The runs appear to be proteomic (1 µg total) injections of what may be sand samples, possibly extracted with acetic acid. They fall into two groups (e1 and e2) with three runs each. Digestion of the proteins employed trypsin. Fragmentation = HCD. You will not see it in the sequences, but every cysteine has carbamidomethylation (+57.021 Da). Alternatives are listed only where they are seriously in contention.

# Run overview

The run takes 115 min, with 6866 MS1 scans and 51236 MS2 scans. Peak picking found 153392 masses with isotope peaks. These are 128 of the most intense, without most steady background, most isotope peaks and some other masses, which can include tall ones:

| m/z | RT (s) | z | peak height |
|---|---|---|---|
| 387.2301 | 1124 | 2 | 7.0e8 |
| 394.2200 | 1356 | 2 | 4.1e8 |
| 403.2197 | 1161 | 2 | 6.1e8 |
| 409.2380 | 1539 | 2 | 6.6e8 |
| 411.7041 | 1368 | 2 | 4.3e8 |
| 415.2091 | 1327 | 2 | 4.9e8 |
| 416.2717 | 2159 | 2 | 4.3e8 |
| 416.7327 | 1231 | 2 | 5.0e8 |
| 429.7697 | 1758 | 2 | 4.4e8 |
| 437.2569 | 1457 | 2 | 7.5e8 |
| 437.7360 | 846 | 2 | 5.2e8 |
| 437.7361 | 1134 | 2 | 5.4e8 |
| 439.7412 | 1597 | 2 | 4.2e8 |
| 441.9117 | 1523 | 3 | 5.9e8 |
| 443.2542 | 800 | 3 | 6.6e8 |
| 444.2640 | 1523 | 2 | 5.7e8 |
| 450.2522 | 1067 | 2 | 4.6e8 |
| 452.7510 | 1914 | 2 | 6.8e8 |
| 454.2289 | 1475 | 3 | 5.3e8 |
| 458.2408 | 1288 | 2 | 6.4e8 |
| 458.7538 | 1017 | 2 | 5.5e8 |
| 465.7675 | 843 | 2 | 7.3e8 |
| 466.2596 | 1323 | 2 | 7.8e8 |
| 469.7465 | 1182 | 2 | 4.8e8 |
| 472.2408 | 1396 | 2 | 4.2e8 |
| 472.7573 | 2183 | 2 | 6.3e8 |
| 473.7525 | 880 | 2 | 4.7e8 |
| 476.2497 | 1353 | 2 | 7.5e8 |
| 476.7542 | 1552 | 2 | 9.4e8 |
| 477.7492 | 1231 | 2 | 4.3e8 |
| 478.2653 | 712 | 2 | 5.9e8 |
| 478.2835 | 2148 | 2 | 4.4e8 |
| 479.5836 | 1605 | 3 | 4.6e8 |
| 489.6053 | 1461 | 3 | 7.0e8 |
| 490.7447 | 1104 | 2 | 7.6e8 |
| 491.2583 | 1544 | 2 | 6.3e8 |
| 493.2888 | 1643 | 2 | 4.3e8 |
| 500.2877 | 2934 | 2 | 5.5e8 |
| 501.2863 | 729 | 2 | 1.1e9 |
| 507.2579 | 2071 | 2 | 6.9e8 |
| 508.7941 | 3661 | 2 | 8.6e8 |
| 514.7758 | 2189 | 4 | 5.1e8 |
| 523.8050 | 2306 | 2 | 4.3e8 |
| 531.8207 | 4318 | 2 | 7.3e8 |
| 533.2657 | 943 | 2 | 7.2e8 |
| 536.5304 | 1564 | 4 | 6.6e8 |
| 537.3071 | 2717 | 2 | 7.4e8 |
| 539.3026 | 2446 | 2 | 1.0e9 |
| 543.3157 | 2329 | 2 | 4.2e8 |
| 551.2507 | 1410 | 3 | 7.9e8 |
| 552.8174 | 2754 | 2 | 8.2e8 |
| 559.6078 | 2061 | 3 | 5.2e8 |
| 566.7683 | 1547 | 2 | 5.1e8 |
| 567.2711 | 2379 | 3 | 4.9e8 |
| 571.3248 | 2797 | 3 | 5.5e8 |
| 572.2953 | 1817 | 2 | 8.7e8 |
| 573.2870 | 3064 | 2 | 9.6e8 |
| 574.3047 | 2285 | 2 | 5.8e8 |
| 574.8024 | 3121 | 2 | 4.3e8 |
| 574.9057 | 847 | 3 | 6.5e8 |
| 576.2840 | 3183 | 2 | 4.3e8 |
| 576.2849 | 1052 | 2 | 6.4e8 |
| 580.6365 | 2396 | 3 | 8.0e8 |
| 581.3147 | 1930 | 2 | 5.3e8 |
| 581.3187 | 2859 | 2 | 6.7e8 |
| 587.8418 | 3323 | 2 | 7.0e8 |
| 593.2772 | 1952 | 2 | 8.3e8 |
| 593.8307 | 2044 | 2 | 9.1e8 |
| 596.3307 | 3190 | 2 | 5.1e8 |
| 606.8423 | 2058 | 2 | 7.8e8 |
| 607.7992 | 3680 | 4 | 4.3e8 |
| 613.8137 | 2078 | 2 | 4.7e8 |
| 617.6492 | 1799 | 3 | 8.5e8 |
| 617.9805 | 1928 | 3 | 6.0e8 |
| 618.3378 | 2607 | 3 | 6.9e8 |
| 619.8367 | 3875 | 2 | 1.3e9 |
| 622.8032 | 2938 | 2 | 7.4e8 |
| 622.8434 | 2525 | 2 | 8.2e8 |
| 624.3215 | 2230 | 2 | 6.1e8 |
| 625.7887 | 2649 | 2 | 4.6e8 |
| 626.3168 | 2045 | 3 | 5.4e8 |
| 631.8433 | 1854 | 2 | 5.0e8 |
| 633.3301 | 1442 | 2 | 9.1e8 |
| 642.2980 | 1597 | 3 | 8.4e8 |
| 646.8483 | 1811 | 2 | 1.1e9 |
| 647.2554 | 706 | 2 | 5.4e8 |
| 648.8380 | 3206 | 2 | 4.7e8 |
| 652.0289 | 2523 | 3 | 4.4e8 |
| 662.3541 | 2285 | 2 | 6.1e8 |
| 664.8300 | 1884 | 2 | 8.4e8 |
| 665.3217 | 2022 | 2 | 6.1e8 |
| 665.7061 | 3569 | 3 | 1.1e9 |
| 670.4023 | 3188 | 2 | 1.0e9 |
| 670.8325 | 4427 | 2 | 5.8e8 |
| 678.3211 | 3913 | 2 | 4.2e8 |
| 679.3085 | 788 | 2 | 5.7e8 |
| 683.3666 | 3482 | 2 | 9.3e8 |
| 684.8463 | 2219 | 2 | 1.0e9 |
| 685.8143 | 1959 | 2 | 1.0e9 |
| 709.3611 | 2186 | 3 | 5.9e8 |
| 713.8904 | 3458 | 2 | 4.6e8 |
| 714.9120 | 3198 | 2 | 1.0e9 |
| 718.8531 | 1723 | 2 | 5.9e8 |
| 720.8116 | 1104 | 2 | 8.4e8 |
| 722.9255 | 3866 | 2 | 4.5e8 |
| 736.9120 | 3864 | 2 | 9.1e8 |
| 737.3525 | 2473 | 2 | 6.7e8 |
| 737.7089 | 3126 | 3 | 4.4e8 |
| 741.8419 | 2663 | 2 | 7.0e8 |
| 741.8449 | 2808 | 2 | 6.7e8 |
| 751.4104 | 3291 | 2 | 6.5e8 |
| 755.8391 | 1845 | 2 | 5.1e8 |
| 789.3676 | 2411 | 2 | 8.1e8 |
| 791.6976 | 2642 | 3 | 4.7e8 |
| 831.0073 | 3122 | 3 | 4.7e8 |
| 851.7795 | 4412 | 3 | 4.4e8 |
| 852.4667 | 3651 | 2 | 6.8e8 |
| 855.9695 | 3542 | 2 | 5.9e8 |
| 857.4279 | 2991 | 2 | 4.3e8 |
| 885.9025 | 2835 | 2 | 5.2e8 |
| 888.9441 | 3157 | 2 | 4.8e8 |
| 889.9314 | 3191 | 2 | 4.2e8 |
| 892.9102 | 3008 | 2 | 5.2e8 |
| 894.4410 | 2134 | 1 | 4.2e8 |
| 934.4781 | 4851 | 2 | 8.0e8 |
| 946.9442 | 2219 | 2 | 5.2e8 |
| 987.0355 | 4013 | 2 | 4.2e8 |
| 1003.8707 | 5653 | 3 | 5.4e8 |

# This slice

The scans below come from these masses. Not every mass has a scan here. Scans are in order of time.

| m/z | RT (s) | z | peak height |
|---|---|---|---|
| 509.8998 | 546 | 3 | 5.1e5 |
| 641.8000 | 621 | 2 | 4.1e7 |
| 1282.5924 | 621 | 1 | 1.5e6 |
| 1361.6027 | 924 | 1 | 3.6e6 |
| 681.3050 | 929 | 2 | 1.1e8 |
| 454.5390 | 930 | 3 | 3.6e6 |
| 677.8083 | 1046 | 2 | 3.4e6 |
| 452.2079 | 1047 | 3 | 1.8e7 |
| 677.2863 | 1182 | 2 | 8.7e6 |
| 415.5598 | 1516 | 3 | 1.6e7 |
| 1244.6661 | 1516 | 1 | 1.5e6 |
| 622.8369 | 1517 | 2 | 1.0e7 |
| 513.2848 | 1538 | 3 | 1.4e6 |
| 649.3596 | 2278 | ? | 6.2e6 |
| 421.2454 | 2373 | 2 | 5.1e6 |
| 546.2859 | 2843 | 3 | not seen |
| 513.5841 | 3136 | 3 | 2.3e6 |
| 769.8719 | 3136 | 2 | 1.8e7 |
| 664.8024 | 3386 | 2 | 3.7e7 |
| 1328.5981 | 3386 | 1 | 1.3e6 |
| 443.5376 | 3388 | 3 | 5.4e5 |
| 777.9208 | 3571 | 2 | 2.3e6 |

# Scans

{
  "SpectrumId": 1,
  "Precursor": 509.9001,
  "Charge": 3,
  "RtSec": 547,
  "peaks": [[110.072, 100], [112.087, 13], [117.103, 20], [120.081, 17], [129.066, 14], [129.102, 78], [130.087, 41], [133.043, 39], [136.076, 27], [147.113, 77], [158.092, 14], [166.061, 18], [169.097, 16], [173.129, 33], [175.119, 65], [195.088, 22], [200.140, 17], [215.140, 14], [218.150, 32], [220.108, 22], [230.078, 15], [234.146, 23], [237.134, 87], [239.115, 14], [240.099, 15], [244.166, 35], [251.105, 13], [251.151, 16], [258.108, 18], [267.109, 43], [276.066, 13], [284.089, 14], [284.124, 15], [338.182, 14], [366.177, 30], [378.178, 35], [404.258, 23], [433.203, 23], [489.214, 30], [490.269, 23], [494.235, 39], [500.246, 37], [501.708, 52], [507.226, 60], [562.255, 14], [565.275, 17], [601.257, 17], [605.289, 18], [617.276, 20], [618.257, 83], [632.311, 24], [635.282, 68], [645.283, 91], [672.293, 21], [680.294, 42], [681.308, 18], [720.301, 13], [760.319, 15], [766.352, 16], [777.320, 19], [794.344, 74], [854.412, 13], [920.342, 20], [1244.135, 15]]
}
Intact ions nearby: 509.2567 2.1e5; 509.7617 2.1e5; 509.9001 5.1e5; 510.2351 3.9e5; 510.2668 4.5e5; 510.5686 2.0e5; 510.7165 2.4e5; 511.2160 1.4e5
Peptide call: VHEQADNVQECAK
Certainty: almost certain, 99%
Also possible: none close
Peaks accounted for: Imm-H at 110.072; y1-H2O at 129.102; y1-NH3 at 130.087; Imm-C(cam) at 133.043; y1 at 147.113; y2-H2O at 200.140; y2 at 218.150; internal-DN at 230.078; b2 at 237.134; internal-HE-CO at 239.115; internal-EQ-H2O at 240.099; internal-EQ at 258.108; internal-HE at 267.109; a3 at 338.182; b3 at 366.177; y3 at 378.178; y4-H2O at 489.214; b4 at 494.235; y4 at 507.226; b5 at 565.275; y5-H2O at 617.276; y5-NH3 at 618.257; y5 at 635.282; b6 at 680.294; a7 at 766.352; b7-NH3 at 777.320; b7 at 794.344

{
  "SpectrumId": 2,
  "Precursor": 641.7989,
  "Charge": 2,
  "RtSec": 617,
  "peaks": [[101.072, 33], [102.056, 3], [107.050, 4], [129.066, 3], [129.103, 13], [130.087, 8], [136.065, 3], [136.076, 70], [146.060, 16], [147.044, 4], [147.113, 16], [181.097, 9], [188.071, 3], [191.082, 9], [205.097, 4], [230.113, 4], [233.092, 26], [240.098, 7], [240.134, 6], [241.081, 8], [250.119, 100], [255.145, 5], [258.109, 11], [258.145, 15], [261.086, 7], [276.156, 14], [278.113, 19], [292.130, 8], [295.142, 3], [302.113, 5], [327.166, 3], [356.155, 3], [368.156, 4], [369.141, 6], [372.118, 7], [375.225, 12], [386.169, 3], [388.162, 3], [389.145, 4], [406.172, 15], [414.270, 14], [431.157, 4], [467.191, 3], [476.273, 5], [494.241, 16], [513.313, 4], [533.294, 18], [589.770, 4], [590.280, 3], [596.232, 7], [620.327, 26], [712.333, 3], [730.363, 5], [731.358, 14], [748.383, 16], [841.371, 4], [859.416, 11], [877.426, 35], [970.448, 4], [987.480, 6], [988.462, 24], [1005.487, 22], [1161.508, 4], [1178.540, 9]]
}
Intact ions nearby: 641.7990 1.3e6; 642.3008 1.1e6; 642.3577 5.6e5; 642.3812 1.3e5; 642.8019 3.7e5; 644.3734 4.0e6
Peptide call: NYQEQSGTVEK
Certainty: almost certain, 99%
Also possible: none close
Peaks accounted for: Imm-Q at 101.072; Imm-E at 102.056; y1-H2O at 129.103; y1-NH3 at 130.087; Imm-Y at 136.076; y1 at 147.113; internal-QE-CO at 230.113; internal-QE-H2O at 240.098; a2 at 250.119; internal-QE at 258.109; y2-H2O at 258.145; b2-NH3 at 261.086; y2 at 276.156; b2 at 278.113; internal-YQ at 292.130; internal-QEQ-H2O at 368.156; y3 at 375.225; internal-QEQ at 386.169; b3-H2O at 388.162; b3-NH3 at 389.145; b3 at 406.172; y4 at 476.273; y9-H2O^2 at 494.241; y5 at 533.294; y6 at 620.327; y7-NH3 at 731.358; y7 at 748.383; y8-H2O at 859.416; y8 at 877.426; y9-H2O at 987.480; y9-NH3 at 988.462; y9 at 1005.487

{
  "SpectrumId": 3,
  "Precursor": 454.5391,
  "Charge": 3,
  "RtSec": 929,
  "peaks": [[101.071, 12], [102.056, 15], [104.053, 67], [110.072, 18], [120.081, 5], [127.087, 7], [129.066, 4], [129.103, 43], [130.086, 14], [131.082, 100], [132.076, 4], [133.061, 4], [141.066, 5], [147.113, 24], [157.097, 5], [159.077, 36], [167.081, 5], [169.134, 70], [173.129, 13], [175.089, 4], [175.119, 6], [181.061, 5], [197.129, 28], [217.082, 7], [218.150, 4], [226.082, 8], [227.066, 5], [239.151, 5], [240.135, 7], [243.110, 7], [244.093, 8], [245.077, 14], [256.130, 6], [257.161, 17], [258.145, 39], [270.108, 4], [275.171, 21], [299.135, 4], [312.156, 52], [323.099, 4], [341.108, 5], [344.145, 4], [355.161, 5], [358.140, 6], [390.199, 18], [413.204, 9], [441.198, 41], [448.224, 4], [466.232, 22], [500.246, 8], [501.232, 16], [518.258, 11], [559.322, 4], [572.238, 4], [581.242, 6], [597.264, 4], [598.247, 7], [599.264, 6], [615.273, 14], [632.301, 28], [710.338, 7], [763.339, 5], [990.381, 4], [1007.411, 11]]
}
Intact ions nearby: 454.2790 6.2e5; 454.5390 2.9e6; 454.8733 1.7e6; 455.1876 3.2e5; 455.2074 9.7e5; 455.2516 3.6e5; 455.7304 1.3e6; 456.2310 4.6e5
Peptide call: SAPVDEMNQDQK
Certainty: almost certain, 99%
Also possible: none close
Peaks accounted for: Imm-Q at 101.071; Imm-E at 102.056; Imm-M at 104.053; y1-H2O at 129.103; y1-NH3 at 130.086; a2 at 131.082; b2-H2O at 141.066; y1 at 147.113; b2 at 159.077; internal-PV-CO at 169.134; internal-PV at 197.129; internal-DE-CO at 217.082; internal-DE-H2O at 227.066; internal-NQ at 243.110; internal-QD at 244.093; internal-DE at 245.077; b3 at 256.130; y2-H2O at 257.161; y2-NH3 at 258.145; y2 at 275.171; internal-PVD at 312.156; internal-VDE at 344.145; y3 at 390.199; internal-PVDE at 441.198; y4-H2O at 500.246; y4-NH3 at 501.232; y4 at 518.258; internal-PVDEM at 572.238; b6 at 599.264; y5-NH3 at 615.273; y5 at 632.301; y6 at 763.339; y8-NH3 at 990.381; y8 at 1007.411

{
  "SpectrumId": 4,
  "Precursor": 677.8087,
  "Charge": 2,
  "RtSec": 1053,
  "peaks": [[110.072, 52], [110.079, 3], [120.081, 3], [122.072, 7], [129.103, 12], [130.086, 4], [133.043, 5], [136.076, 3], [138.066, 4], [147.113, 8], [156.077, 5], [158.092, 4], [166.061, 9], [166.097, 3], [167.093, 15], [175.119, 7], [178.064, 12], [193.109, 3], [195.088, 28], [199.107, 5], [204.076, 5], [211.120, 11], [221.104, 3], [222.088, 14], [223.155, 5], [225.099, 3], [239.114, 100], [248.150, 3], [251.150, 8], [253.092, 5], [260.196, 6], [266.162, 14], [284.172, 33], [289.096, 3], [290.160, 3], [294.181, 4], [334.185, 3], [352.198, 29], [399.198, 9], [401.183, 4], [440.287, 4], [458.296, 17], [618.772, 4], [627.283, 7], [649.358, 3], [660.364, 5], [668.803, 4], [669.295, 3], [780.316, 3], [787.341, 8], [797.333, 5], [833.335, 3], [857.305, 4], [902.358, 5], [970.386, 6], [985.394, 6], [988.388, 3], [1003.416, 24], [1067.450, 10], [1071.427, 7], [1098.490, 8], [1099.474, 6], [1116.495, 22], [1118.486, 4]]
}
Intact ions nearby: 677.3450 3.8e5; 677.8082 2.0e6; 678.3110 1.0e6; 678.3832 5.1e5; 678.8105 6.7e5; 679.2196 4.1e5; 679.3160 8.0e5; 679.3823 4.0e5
Peptide call: THLTDCLDDHK
Certainty: almost certain, 99%
Also possible: none close
Peaks accounted for: Imm-H at 110.072; y1-H2O at 129.103; y1-NH3 at 130.086; Imm-C(cam) at 133.043; y1 at 147.113; a2 at 211.120; b2-H2O at 221.104; internal-HL-CO at 223.155; internal-DH-CO at 225.099; b2 at 239.114; internal-HL at 251.150; internal-DH at 253.092; y2-H2O at 266.162; y2 at 284.172; b3-H2O at 334.185; b3 at 352.198; y3 at 399.198; y10-NH3^2 at 618.772; y10^2 at 627.283; p-H2O^2 at 668.803; p-NH3^2 at 669.295; y6 at 787.341; y8 at 1003.416; y9-H2O at 1098.490; y9-NH3 at 1099.474; y9 at 1116.495

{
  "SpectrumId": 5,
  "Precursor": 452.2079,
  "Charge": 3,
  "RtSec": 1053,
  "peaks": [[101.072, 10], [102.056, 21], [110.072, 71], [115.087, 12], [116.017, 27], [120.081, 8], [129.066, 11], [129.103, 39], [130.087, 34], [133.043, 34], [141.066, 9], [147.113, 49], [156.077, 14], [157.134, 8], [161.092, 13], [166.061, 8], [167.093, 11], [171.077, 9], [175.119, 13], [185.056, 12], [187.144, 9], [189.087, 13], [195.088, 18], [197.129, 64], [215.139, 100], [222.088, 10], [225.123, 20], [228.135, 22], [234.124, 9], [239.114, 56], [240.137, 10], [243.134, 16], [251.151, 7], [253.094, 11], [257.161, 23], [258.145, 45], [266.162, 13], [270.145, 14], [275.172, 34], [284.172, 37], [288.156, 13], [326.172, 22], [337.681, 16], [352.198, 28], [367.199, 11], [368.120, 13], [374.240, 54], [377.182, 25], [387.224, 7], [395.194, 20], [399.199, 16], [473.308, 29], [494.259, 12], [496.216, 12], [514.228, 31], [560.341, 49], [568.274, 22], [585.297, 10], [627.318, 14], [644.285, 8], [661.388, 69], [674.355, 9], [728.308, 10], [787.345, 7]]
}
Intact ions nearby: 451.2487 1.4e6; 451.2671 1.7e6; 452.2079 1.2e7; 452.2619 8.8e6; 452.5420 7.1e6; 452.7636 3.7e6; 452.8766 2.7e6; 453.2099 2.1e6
The same neutral mass as scan 4, in a different charge state and at about the same time. Recurring here: scan 4's b2, b3, y1, y2, y3 and y6.
Peptide call: THLTDCLDDHK
Certainty: almost certain, 99%
Also possible: none close
Peaks accounted for: Imm-H at 110.072; y1-H2O at 129.103; y1-NH3 at 130.087; Imm-C(cam) at 133.043; y1 at 147.113; b2 at 239.114; y2-H2O at 266.162; y2 at 284.172; b3 at 352.198; internal-DDH at 368.120; y3 at 399.199; y4-H2O at 496.216; y4 at 514.228; b5 at 568.274; b6 at 728.308; y6 at 787.345

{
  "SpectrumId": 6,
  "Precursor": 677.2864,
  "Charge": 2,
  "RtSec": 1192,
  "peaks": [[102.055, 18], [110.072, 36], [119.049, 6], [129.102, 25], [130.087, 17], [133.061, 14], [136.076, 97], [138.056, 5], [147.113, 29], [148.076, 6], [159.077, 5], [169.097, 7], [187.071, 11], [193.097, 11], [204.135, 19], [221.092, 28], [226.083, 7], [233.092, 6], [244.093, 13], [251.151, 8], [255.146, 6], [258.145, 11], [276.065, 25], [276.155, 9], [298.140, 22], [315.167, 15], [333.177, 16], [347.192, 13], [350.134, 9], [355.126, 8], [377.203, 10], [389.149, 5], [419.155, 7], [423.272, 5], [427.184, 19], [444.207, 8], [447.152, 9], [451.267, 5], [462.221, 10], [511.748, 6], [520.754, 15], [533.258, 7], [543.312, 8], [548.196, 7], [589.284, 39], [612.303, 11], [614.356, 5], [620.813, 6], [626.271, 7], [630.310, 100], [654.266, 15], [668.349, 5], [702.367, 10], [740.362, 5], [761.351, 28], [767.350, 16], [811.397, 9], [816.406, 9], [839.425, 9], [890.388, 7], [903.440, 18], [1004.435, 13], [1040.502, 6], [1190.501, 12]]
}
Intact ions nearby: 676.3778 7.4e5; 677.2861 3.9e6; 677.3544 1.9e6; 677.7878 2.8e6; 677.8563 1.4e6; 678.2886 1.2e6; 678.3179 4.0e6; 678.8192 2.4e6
Peptide call: YGENEMPAEEGK
Certainty: almost certain, 99%
Also possible: none close
Peaks accounted for: Imm-E at 102.055; y1-H2O at 129.102; y1-NH3 at 130.087; Imm-Y at 136.076; y1 at 147.113; internal-GE-CO at 159.077; internal-PA at 169.097; internal-GE at 187.071; a2 at 193.097; y2 at 204.135; b2 at 221.092; internal-EN-H2O at 226.083; internal-EN at 244.093; internal-PAE at 298.140; y3-H2O at 315.167; y3 at 333.177; b3 at 350.134; internal-PAEE at 427.184; y4-H2O at 444.207; b4-NH3 at 447.152; y4 at 462.221; y5 at 533.258; y6-H2O at 612.303; y6 at 630.310; y7 at 761.351; y8 at 890.388; y9 at 1004.435; y11 at 1190.501

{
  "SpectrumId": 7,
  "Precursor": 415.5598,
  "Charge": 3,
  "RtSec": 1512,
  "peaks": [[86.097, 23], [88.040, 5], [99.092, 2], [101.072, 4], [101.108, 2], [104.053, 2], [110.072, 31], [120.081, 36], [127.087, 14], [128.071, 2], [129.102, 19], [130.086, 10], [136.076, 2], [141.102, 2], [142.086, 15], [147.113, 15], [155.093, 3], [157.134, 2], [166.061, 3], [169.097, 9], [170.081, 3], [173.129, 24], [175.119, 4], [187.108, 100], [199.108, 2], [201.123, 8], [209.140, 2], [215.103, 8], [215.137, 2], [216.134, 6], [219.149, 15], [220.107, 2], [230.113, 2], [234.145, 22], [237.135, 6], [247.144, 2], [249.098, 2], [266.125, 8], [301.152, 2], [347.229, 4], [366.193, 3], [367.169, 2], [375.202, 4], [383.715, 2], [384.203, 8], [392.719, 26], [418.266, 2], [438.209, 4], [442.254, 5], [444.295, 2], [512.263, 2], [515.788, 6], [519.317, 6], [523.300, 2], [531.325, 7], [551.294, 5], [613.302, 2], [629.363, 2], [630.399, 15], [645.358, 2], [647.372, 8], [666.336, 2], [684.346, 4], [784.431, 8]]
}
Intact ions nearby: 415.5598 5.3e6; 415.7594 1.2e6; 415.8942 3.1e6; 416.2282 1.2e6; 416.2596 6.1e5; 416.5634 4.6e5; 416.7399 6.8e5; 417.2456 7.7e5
Peptide call: DVFVHQTAISK
Certainty: almost certain, 99%
Also possible: none close
Peaks accounted for: Imm-L/I at 86.097; a1 at 88.040; Imm-Q at 101.072; Imm-K at 101.108; Imm-H at 110.072; Imm-F at 120.081; y1-H2O at 129.102; y1-NH3 at 130.086; y1 at 147.113; a2 at 187.108; y4-NH3^2 at 201.123; internal-VH-CO at 209.140; b2 at 215.103; y2-H2O at 216.134; internal-VF-CO at 219.149; internal-QT at 230.113; y2 at 234.145; internal-VH at 237.135; internal-VF at 247.144; internal-HQ at 266.125; internal-QTA at 301.152; y3 at 347.229; internal-HQT at 367.169; y7-H2O^2 at 383.715; y7-NH3^2 at 384.203; y7^2 at 392.719; y4 at 418.266; internal-HQTA at 438.209; y8^2 at 442.254; internal-FVHQ at 512.263; y9^2 at 515.788; y5 at 519.317; y6-H2O at 629.363; y6 at 647.372; y7 at 784.431

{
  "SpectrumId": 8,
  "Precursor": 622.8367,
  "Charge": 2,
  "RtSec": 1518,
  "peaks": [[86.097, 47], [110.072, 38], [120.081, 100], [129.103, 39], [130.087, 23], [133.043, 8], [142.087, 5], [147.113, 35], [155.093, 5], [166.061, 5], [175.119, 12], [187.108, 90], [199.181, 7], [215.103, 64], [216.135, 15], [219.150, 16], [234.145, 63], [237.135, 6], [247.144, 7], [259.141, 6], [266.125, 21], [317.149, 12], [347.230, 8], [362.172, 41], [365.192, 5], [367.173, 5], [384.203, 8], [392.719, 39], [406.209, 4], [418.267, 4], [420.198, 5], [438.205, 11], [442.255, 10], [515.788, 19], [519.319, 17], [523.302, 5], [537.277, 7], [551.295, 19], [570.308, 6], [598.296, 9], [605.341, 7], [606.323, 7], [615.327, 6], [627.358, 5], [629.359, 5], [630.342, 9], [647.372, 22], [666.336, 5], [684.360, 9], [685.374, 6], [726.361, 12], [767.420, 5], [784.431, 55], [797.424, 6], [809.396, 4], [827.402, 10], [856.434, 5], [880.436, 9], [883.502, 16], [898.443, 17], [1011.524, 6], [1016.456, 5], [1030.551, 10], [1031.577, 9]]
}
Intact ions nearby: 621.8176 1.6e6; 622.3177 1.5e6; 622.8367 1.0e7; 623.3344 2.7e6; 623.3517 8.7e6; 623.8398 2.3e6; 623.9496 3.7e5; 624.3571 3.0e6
The same neutral mass as scan 7, at another charge and at about the same time. Recurring here: scan 7's y3, y4, y5, y6, y7, y7^2, y8^2 and y9^2.
Peptide call: DVFVHQTAISK
Certainty: almost certain, 99%
Also possible: none close
Peaks accounted for: Imm-L/I at 86.097; Imm-H at 110.072; Imm-F at 120.081; y1-H2O at 129.103; y1-NH3 at 130.087; y1 at 147.113; a2 at 187.108; b2 at 215.103; y2-H2O at 216.135; internal-VF-CO at 219.150; y2 at 234.145; internal-VH at 237.135; internal-VF at 247.144; internal-HQ at 266.125; y3 at 347.230; b3 at 362.172; internal-VHQ at 365.192; internal-HQT at 367.173; y7-NH3^2 at 384.203; y7^2 at 392.719; y4 at 418.267; y8^2 at 442.255; y9^2 at 515.788; y5 at 519.319; a5 at 570.308; b5 at 598.296; y6-H2O at 629.359; y6-NH3 at 630.342; y6 at 647.372; b6 at 726.361; y7 at 784.431; b7-H2O at 809.396; b7 at 827.402; b8-H2O at 880.436; y8 at 883.502; b8 at 898.443; b9 at 1011.524

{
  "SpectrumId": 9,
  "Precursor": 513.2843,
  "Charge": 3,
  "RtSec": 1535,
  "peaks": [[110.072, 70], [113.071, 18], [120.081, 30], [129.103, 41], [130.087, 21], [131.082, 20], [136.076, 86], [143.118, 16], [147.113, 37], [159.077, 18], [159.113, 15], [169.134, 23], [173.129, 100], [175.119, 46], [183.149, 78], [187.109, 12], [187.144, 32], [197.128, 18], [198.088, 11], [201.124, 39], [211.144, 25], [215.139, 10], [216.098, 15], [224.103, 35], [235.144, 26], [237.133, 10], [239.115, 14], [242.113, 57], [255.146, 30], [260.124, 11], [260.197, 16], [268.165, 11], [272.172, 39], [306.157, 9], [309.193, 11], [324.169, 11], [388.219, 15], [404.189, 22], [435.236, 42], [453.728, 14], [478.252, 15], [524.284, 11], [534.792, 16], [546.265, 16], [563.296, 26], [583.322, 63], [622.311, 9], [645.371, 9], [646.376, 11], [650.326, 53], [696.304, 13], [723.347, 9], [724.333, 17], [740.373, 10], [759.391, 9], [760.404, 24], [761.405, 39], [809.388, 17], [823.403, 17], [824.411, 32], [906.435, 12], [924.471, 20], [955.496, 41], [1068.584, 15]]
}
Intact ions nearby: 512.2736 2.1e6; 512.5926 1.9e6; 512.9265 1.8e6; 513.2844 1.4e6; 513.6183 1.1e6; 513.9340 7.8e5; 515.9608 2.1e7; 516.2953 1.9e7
Peptide call: ASTLPLGSSNHNVIK
Certainty: almost certain, 99%
Also possible: none close
Peaks accounted for: Imm-H at 110.072; y1-H2O at 129.103; y1-NH3 at 130.087; a2 at 131.082; y1 at 147.113; b2 at 159.077; b3-H2O at 242.113; b3 at 260.124; y2 at 260.197; internal-PLG at 268.165; y9^2 at 478.252; y10^2 at 534.792; y11^2 at 583.322; y9 at 955.496; y10 at 1068.584
Probably co-isolated: VSVHTFSQSQYPR [z=3] - y1 at 175.119; b2 at 187.109; y2 at 272.172; y3 at 435.236; b5 at 524.284; y4 at 563.296; y5 at 650.326

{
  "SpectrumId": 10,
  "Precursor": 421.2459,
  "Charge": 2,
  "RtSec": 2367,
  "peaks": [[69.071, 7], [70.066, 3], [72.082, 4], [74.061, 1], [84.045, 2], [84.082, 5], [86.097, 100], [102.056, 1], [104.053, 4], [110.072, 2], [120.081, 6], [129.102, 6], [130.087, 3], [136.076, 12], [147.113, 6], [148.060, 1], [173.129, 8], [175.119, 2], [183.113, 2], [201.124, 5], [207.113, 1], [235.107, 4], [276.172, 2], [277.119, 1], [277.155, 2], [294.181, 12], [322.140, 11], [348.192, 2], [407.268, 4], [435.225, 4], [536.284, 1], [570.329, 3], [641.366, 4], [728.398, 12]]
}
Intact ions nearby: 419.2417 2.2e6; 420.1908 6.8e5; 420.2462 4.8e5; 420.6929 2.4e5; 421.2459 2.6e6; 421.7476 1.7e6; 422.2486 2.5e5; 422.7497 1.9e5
Peptide call: ISAYLFK
Certainty: almost certain, 99%
Also possible: none close
Peaks accounted for: Imm-K-NH3 at 84.082; Imm-L/I at 86.097; Imm-F at 120.081; y1-H2O at 129.102; y1-NH3 at 130.087; Imm-Y at 136.076; y1 at 147.113; a2 at 173.129; b2-H2O at 183.113; b2 at 201.124; internal-AY-CO at 207.113; internal-AY at 235.107; y2-H2O at 276.172; y2-NH3 at 277.155; y2 at 294.181; internal-SAY at 322.140; internal-AYL at 348.192; y3 at 407.268; b4 at 435.225; y4 at 570.329; y5 at 641.366; y6 at 728.398

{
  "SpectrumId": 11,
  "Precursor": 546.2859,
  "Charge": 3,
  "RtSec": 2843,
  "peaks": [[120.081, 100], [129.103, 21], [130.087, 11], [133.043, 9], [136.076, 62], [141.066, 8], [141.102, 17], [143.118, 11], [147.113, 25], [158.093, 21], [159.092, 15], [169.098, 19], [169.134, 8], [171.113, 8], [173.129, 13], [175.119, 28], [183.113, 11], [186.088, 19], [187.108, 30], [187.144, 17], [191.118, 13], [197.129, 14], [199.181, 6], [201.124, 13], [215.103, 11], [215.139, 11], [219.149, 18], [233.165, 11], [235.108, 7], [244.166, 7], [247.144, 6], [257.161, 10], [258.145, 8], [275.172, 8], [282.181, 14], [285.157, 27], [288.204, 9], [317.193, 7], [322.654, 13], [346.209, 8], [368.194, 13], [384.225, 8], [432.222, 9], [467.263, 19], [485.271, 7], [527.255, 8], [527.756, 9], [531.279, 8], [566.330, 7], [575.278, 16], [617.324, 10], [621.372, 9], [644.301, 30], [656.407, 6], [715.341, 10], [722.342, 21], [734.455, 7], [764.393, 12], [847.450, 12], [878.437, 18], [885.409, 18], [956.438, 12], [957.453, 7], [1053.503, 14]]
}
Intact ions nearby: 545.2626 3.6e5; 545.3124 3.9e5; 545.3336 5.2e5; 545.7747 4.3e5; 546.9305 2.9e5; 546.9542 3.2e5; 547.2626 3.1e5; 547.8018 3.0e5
Peptide call: NAVVTVPAYFNDAQK
Certainty: almost certain, 99%
Also possible: none close
Peaks accounted for: Imm-F at 120.081; y1-H2O at 129.103; y1-NH3 at 130.087; Imm-Y at 136.076; internal-PA-CO at 141.102; internal-AV-CO at 143.118; y1 at 147.113; a2 at 158.093; internal-PA at 169.098; internal-VP-CO at 169.134; internal-AV at 171.113; internal-VT-CO at 173.129; internal-VT-H2O at 183.113; b2 at 186.088; internal-VP at 197.129; internal-VT at 201.124; internal-AY at 235.108; a3 at 257.161; y2-NH3 at 258.145; y2 at 275.172; b3 at 285.157; y3 at 346.209; b4 at 384.225; b5-H2O at 467.263; b5 at 485.271; y9^2 at 527.255; y9^2 13C at 527.756; b6-H2O at 566.330; y5 at 575.278; y6 at 722.342; y7 at 885.409; y9 at 1053.503

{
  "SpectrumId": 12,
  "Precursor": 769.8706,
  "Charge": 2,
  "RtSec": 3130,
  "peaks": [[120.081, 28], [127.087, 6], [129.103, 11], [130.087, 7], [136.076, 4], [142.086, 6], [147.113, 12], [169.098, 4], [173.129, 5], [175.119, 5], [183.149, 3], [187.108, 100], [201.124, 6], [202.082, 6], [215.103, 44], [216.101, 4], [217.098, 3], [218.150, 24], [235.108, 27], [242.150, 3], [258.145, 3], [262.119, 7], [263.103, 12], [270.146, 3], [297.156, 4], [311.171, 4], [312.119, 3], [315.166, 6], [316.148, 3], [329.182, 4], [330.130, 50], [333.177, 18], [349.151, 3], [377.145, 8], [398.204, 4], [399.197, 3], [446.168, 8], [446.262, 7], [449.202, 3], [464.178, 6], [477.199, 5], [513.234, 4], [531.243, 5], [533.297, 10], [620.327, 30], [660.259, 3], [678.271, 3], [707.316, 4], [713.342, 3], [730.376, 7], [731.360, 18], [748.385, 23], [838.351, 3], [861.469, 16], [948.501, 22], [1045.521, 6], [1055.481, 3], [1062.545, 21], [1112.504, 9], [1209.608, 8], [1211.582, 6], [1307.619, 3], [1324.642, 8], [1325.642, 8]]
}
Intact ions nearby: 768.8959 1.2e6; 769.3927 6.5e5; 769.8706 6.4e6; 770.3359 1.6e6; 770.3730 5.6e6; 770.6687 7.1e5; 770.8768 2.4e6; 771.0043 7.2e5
Peptide call: DVDFNSIQSSIDAK
Certainty: almost certain, 99%
Also possible: none close
Peaks accounted for: Imm-F at 120.081; y1-H2O at 129.103; y1-NH3 at 130.087; y1 at 147.113; a2 at 187.108; y2-NH3 at 201.124; internal-NS at 202.082; b2 at 215.103; y2 at 218.150; internal-DF-CO at 235.108; internal-IQ at 242.150; internal-FN at 262.119; internal-DF at 263.103; internal-SIQ-H2O at 311.171; b3-H2O at 312.119; y3-H2O at 315.166; y3-NH3 at 316.148; internal-SIQ at 329.182; b3 at 330.130; y3 at 333.177; internal-FNS at 349.151; internal-DFN at 377.145; y4 at 446.262; a4 at 449.202; internal-DFNS at 464.178; b4 at 477.199; y5 at 533.297; y6 at 620.327; b6-H2O at 660.259; b6 at 678.271; y7-H2O at 730.376; y7-NH3 at 731.360; y7 at 748.385; y8 at 861.469; y9 at 948.501; y10-NH3 at 1045.521; y10 at 1062.545; y11 at 1209.608; y12-NH3 at 1307.619; y12 at 1324.642; y12 13C at 1325.642

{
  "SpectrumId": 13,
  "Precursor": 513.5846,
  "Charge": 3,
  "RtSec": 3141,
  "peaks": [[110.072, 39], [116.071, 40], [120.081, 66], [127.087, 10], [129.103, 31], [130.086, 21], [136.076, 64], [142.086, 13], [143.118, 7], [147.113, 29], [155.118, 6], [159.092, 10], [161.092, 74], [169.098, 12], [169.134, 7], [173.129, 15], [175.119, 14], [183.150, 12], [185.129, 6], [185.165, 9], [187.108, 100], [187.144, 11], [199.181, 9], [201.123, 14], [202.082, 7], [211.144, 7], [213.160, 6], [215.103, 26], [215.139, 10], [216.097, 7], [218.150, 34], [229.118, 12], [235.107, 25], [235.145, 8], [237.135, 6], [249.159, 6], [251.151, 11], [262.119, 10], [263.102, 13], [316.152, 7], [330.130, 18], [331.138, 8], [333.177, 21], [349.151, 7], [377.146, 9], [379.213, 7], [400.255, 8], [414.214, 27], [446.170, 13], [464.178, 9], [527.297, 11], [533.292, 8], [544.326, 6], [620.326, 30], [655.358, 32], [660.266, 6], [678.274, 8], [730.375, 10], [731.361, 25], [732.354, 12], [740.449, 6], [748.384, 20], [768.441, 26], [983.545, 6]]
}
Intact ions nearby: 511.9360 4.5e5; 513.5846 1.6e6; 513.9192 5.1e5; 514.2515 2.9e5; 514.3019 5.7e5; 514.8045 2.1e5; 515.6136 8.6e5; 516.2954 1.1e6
Same neutral mass as scan 12, in a different charge state and at about the same time. Shared peaks include scan 12's b3, b6, y1, y2, y3, y5, y6 and y7.
Peptide call: DVDFNSIQSSIDAK
Certainty: almost certain, 99%
Also possible: none close
Peaks accounted for: Imm-F at 120.081; y1-H2O at 129.103; y1-NH3 at 130.086; y1 at 147.113; a2 at 187.108; y2-NH3 at 201.123; b2 at 215.103; y2 at 218.150; y3-NH3 at 316.152; b3 at 330.130; internal-FNS-H2O at 331.138; y3 at 333.177; internal-FNS at 349.151; internal-DFN at 377.146; internal-DFNS at 464.178; y5 at 533.292; y6 at 620.326; b6-H2O at 660.266; b6 at 678.274; y7-H2O at 730.375; y7-NH3 at 731.361; y7 at 748.384

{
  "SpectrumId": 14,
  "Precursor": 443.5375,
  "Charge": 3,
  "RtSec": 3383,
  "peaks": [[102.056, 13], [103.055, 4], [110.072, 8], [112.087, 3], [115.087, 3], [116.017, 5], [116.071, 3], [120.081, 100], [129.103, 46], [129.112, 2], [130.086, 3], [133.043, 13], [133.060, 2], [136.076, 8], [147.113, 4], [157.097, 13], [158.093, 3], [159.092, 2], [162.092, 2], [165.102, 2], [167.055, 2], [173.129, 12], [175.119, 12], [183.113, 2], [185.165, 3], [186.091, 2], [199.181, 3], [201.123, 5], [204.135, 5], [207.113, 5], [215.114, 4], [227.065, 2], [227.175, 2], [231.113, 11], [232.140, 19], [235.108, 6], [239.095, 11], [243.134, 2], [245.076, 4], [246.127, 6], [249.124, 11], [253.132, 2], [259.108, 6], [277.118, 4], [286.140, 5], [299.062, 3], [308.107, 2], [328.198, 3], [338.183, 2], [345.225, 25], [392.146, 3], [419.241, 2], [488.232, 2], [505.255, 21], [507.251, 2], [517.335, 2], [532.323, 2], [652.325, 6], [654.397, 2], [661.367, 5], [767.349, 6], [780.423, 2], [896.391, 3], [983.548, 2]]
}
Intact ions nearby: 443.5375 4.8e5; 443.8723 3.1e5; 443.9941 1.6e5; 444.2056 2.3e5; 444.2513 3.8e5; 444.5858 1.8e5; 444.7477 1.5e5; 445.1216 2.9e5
Peptide call: GVEFEDFCLGR
Certainty: almost certain, 99%
Also possible: none close
Peaks accounted for: Imm-E at 102.056; Imm-R-NH3 at 112.087; Imm-F at 120.081; a2 at 129.103; Imm-R at 129.112; Imm-C(cam) at 133.043; b2 at 157.097; y1-NH3 at 158.093; y1 at 175.119; y2-NH3 at 215.114; internal-ED-H2O at 227.065; y2 at 232.140; internal-ED at 245.076; internal-EF-CO at 249.124; y4^2 at 253.132; internal-EF-H2O at 259.108; internal-EF at 277.118; b3 at 286.140; internal-FC at 308.107; y3-NH3 at 328.198; y3 at 345.225; internal-FED at 392.146; y4-NH3 at 488.232; y4 at 505.255; y5 at 652.325; y6 at 767.349; y7 at 896.391

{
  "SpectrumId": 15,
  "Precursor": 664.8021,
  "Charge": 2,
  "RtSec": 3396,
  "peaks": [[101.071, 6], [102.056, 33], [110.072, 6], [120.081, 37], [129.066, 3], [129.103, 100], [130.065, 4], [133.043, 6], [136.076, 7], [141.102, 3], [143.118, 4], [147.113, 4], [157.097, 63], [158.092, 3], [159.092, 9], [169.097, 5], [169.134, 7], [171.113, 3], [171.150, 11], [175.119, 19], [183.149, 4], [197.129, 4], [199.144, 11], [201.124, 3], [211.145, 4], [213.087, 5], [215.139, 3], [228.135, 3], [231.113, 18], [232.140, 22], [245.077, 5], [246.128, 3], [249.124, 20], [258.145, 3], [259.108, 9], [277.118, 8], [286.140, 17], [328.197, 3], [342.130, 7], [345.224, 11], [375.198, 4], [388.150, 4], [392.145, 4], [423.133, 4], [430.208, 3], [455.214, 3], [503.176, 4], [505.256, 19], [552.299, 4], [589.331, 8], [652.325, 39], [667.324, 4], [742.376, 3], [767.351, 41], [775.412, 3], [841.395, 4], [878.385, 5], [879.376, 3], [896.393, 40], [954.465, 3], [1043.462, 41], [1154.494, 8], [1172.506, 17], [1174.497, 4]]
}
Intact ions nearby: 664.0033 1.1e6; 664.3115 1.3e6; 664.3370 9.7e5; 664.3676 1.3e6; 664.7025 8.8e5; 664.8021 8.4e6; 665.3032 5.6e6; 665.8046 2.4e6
Same neutral mass as scan 14, at another charge and at about the same time. Recurring here: scan 14's b3, y1, y2, y3, y4, y5, y6 and y7.
Peptide call: GVEFEDFCLGR
Certainty: almost certain, 99%
Also possible: none close
Peaks accounted for: Imm-E at 102.056; Imm-F at 120.081; a2 at 129.103; Imm-C(cam) at 133.043; internal-LG-CO at 143.118; b2 at 157.097; y1-NH3 at 158.092; internal-LG at 171.113; y1 at 175.119; y2 at 232.140; internal-ED at 245.077; internal-EF-CO at 249.124; a3 at 258.145; internal-EF-H2O at 259.108; internal-EF at 277.118; b3 at 286.140; y3-NH3 at 328.197; y3 at 345.224; internal-FED at 392.145; internal-DFC at 423.133; y4 at 505.256; y5 at 652.325; y6 at 767.351; y7-H2O at 878.385; y7 at 896.393; y8 at 1043.462; b10 at 1154.494; y9 at 1172.506

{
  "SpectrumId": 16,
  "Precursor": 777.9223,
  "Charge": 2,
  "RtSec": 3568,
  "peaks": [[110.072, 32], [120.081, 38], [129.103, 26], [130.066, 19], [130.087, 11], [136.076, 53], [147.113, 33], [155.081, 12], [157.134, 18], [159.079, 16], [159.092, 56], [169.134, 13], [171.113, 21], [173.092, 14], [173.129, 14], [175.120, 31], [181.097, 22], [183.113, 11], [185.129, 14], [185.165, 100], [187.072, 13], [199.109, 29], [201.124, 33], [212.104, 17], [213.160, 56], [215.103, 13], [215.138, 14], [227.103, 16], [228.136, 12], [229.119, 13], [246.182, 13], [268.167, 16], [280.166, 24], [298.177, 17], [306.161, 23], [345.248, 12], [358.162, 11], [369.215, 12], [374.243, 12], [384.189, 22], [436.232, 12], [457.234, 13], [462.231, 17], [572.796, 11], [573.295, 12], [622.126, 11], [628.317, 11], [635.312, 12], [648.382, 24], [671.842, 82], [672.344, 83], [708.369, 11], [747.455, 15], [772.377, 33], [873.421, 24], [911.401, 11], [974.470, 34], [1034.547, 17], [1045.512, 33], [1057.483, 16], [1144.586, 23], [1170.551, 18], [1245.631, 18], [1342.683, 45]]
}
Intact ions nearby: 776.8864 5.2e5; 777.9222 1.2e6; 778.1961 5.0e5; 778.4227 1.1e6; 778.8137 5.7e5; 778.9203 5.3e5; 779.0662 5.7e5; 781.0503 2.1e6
Peptide call: IVPTVATTHVTEMR
Certainty: almost certain, 99%
Also possible: none close
Peaks accounted for: Imm-H at 110.072; y1 at 175.120; a2 at 185.165; b2 at 213.160; internal-VPT-H2O at 280.166; internal-VPT at 298.177; y2 at 306.161; internal-PTVA at 369.215; y10^2 at 572.796; y10^2 13C at 573.295; y5 at 635.312; y12^2 at 671.842; y12^2 13C at 672.344; y6 at 772.377; y7 at 873.421; y8 at 974.470; y9 at 1045.512; y10 at 1144.586; y11 at 1245.631; y12 at 1342.683

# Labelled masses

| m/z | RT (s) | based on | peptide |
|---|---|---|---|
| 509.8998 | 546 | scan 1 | VHEQADNVQECAK |
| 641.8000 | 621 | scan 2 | NYQEQSGTVEK |
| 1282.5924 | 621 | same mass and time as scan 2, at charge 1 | NYQEQSGTVEK |
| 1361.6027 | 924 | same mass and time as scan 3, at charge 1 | SAPVDEMNQDQK |
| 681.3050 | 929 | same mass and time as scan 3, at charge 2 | SAPVDEMNQDQK |
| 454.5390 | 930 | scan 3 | SAPVDEMNQDQK |
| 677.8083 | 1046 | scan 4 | THLTDCLDDHK |
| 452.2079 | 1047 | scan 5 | THLTDCLDDHK |
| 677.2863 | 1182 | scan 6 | YGENEMPAEEGK |
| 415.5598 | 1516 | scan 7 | DVFVHQTAISK |
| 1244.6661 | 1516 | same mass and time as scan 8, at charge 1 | DVFVHQTAISK |
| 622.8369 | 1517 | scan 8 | DVFVHQTAISK |
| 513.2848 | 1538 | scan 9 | ASTLPLGSSNHNVIK |
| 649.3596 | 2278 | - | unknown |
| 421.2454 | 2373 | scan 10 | ISAYLFK |
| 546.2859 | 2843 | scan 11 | NAVVTVPAYFNDAQK |
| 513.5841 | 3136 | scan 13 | DVDFNSIQSSIDAK |
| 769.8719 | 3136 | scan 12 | DVDFNSIQSSIDAK |
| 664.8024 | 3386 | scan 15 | GVEFEDFCLGR |
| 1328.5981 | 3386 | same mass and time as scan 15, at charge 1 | GVEFEDFCLGR |
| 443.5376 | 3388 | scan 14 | GVEFEDFCLGR |
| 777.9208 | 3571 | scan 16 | IVPTVATTHVTEMR |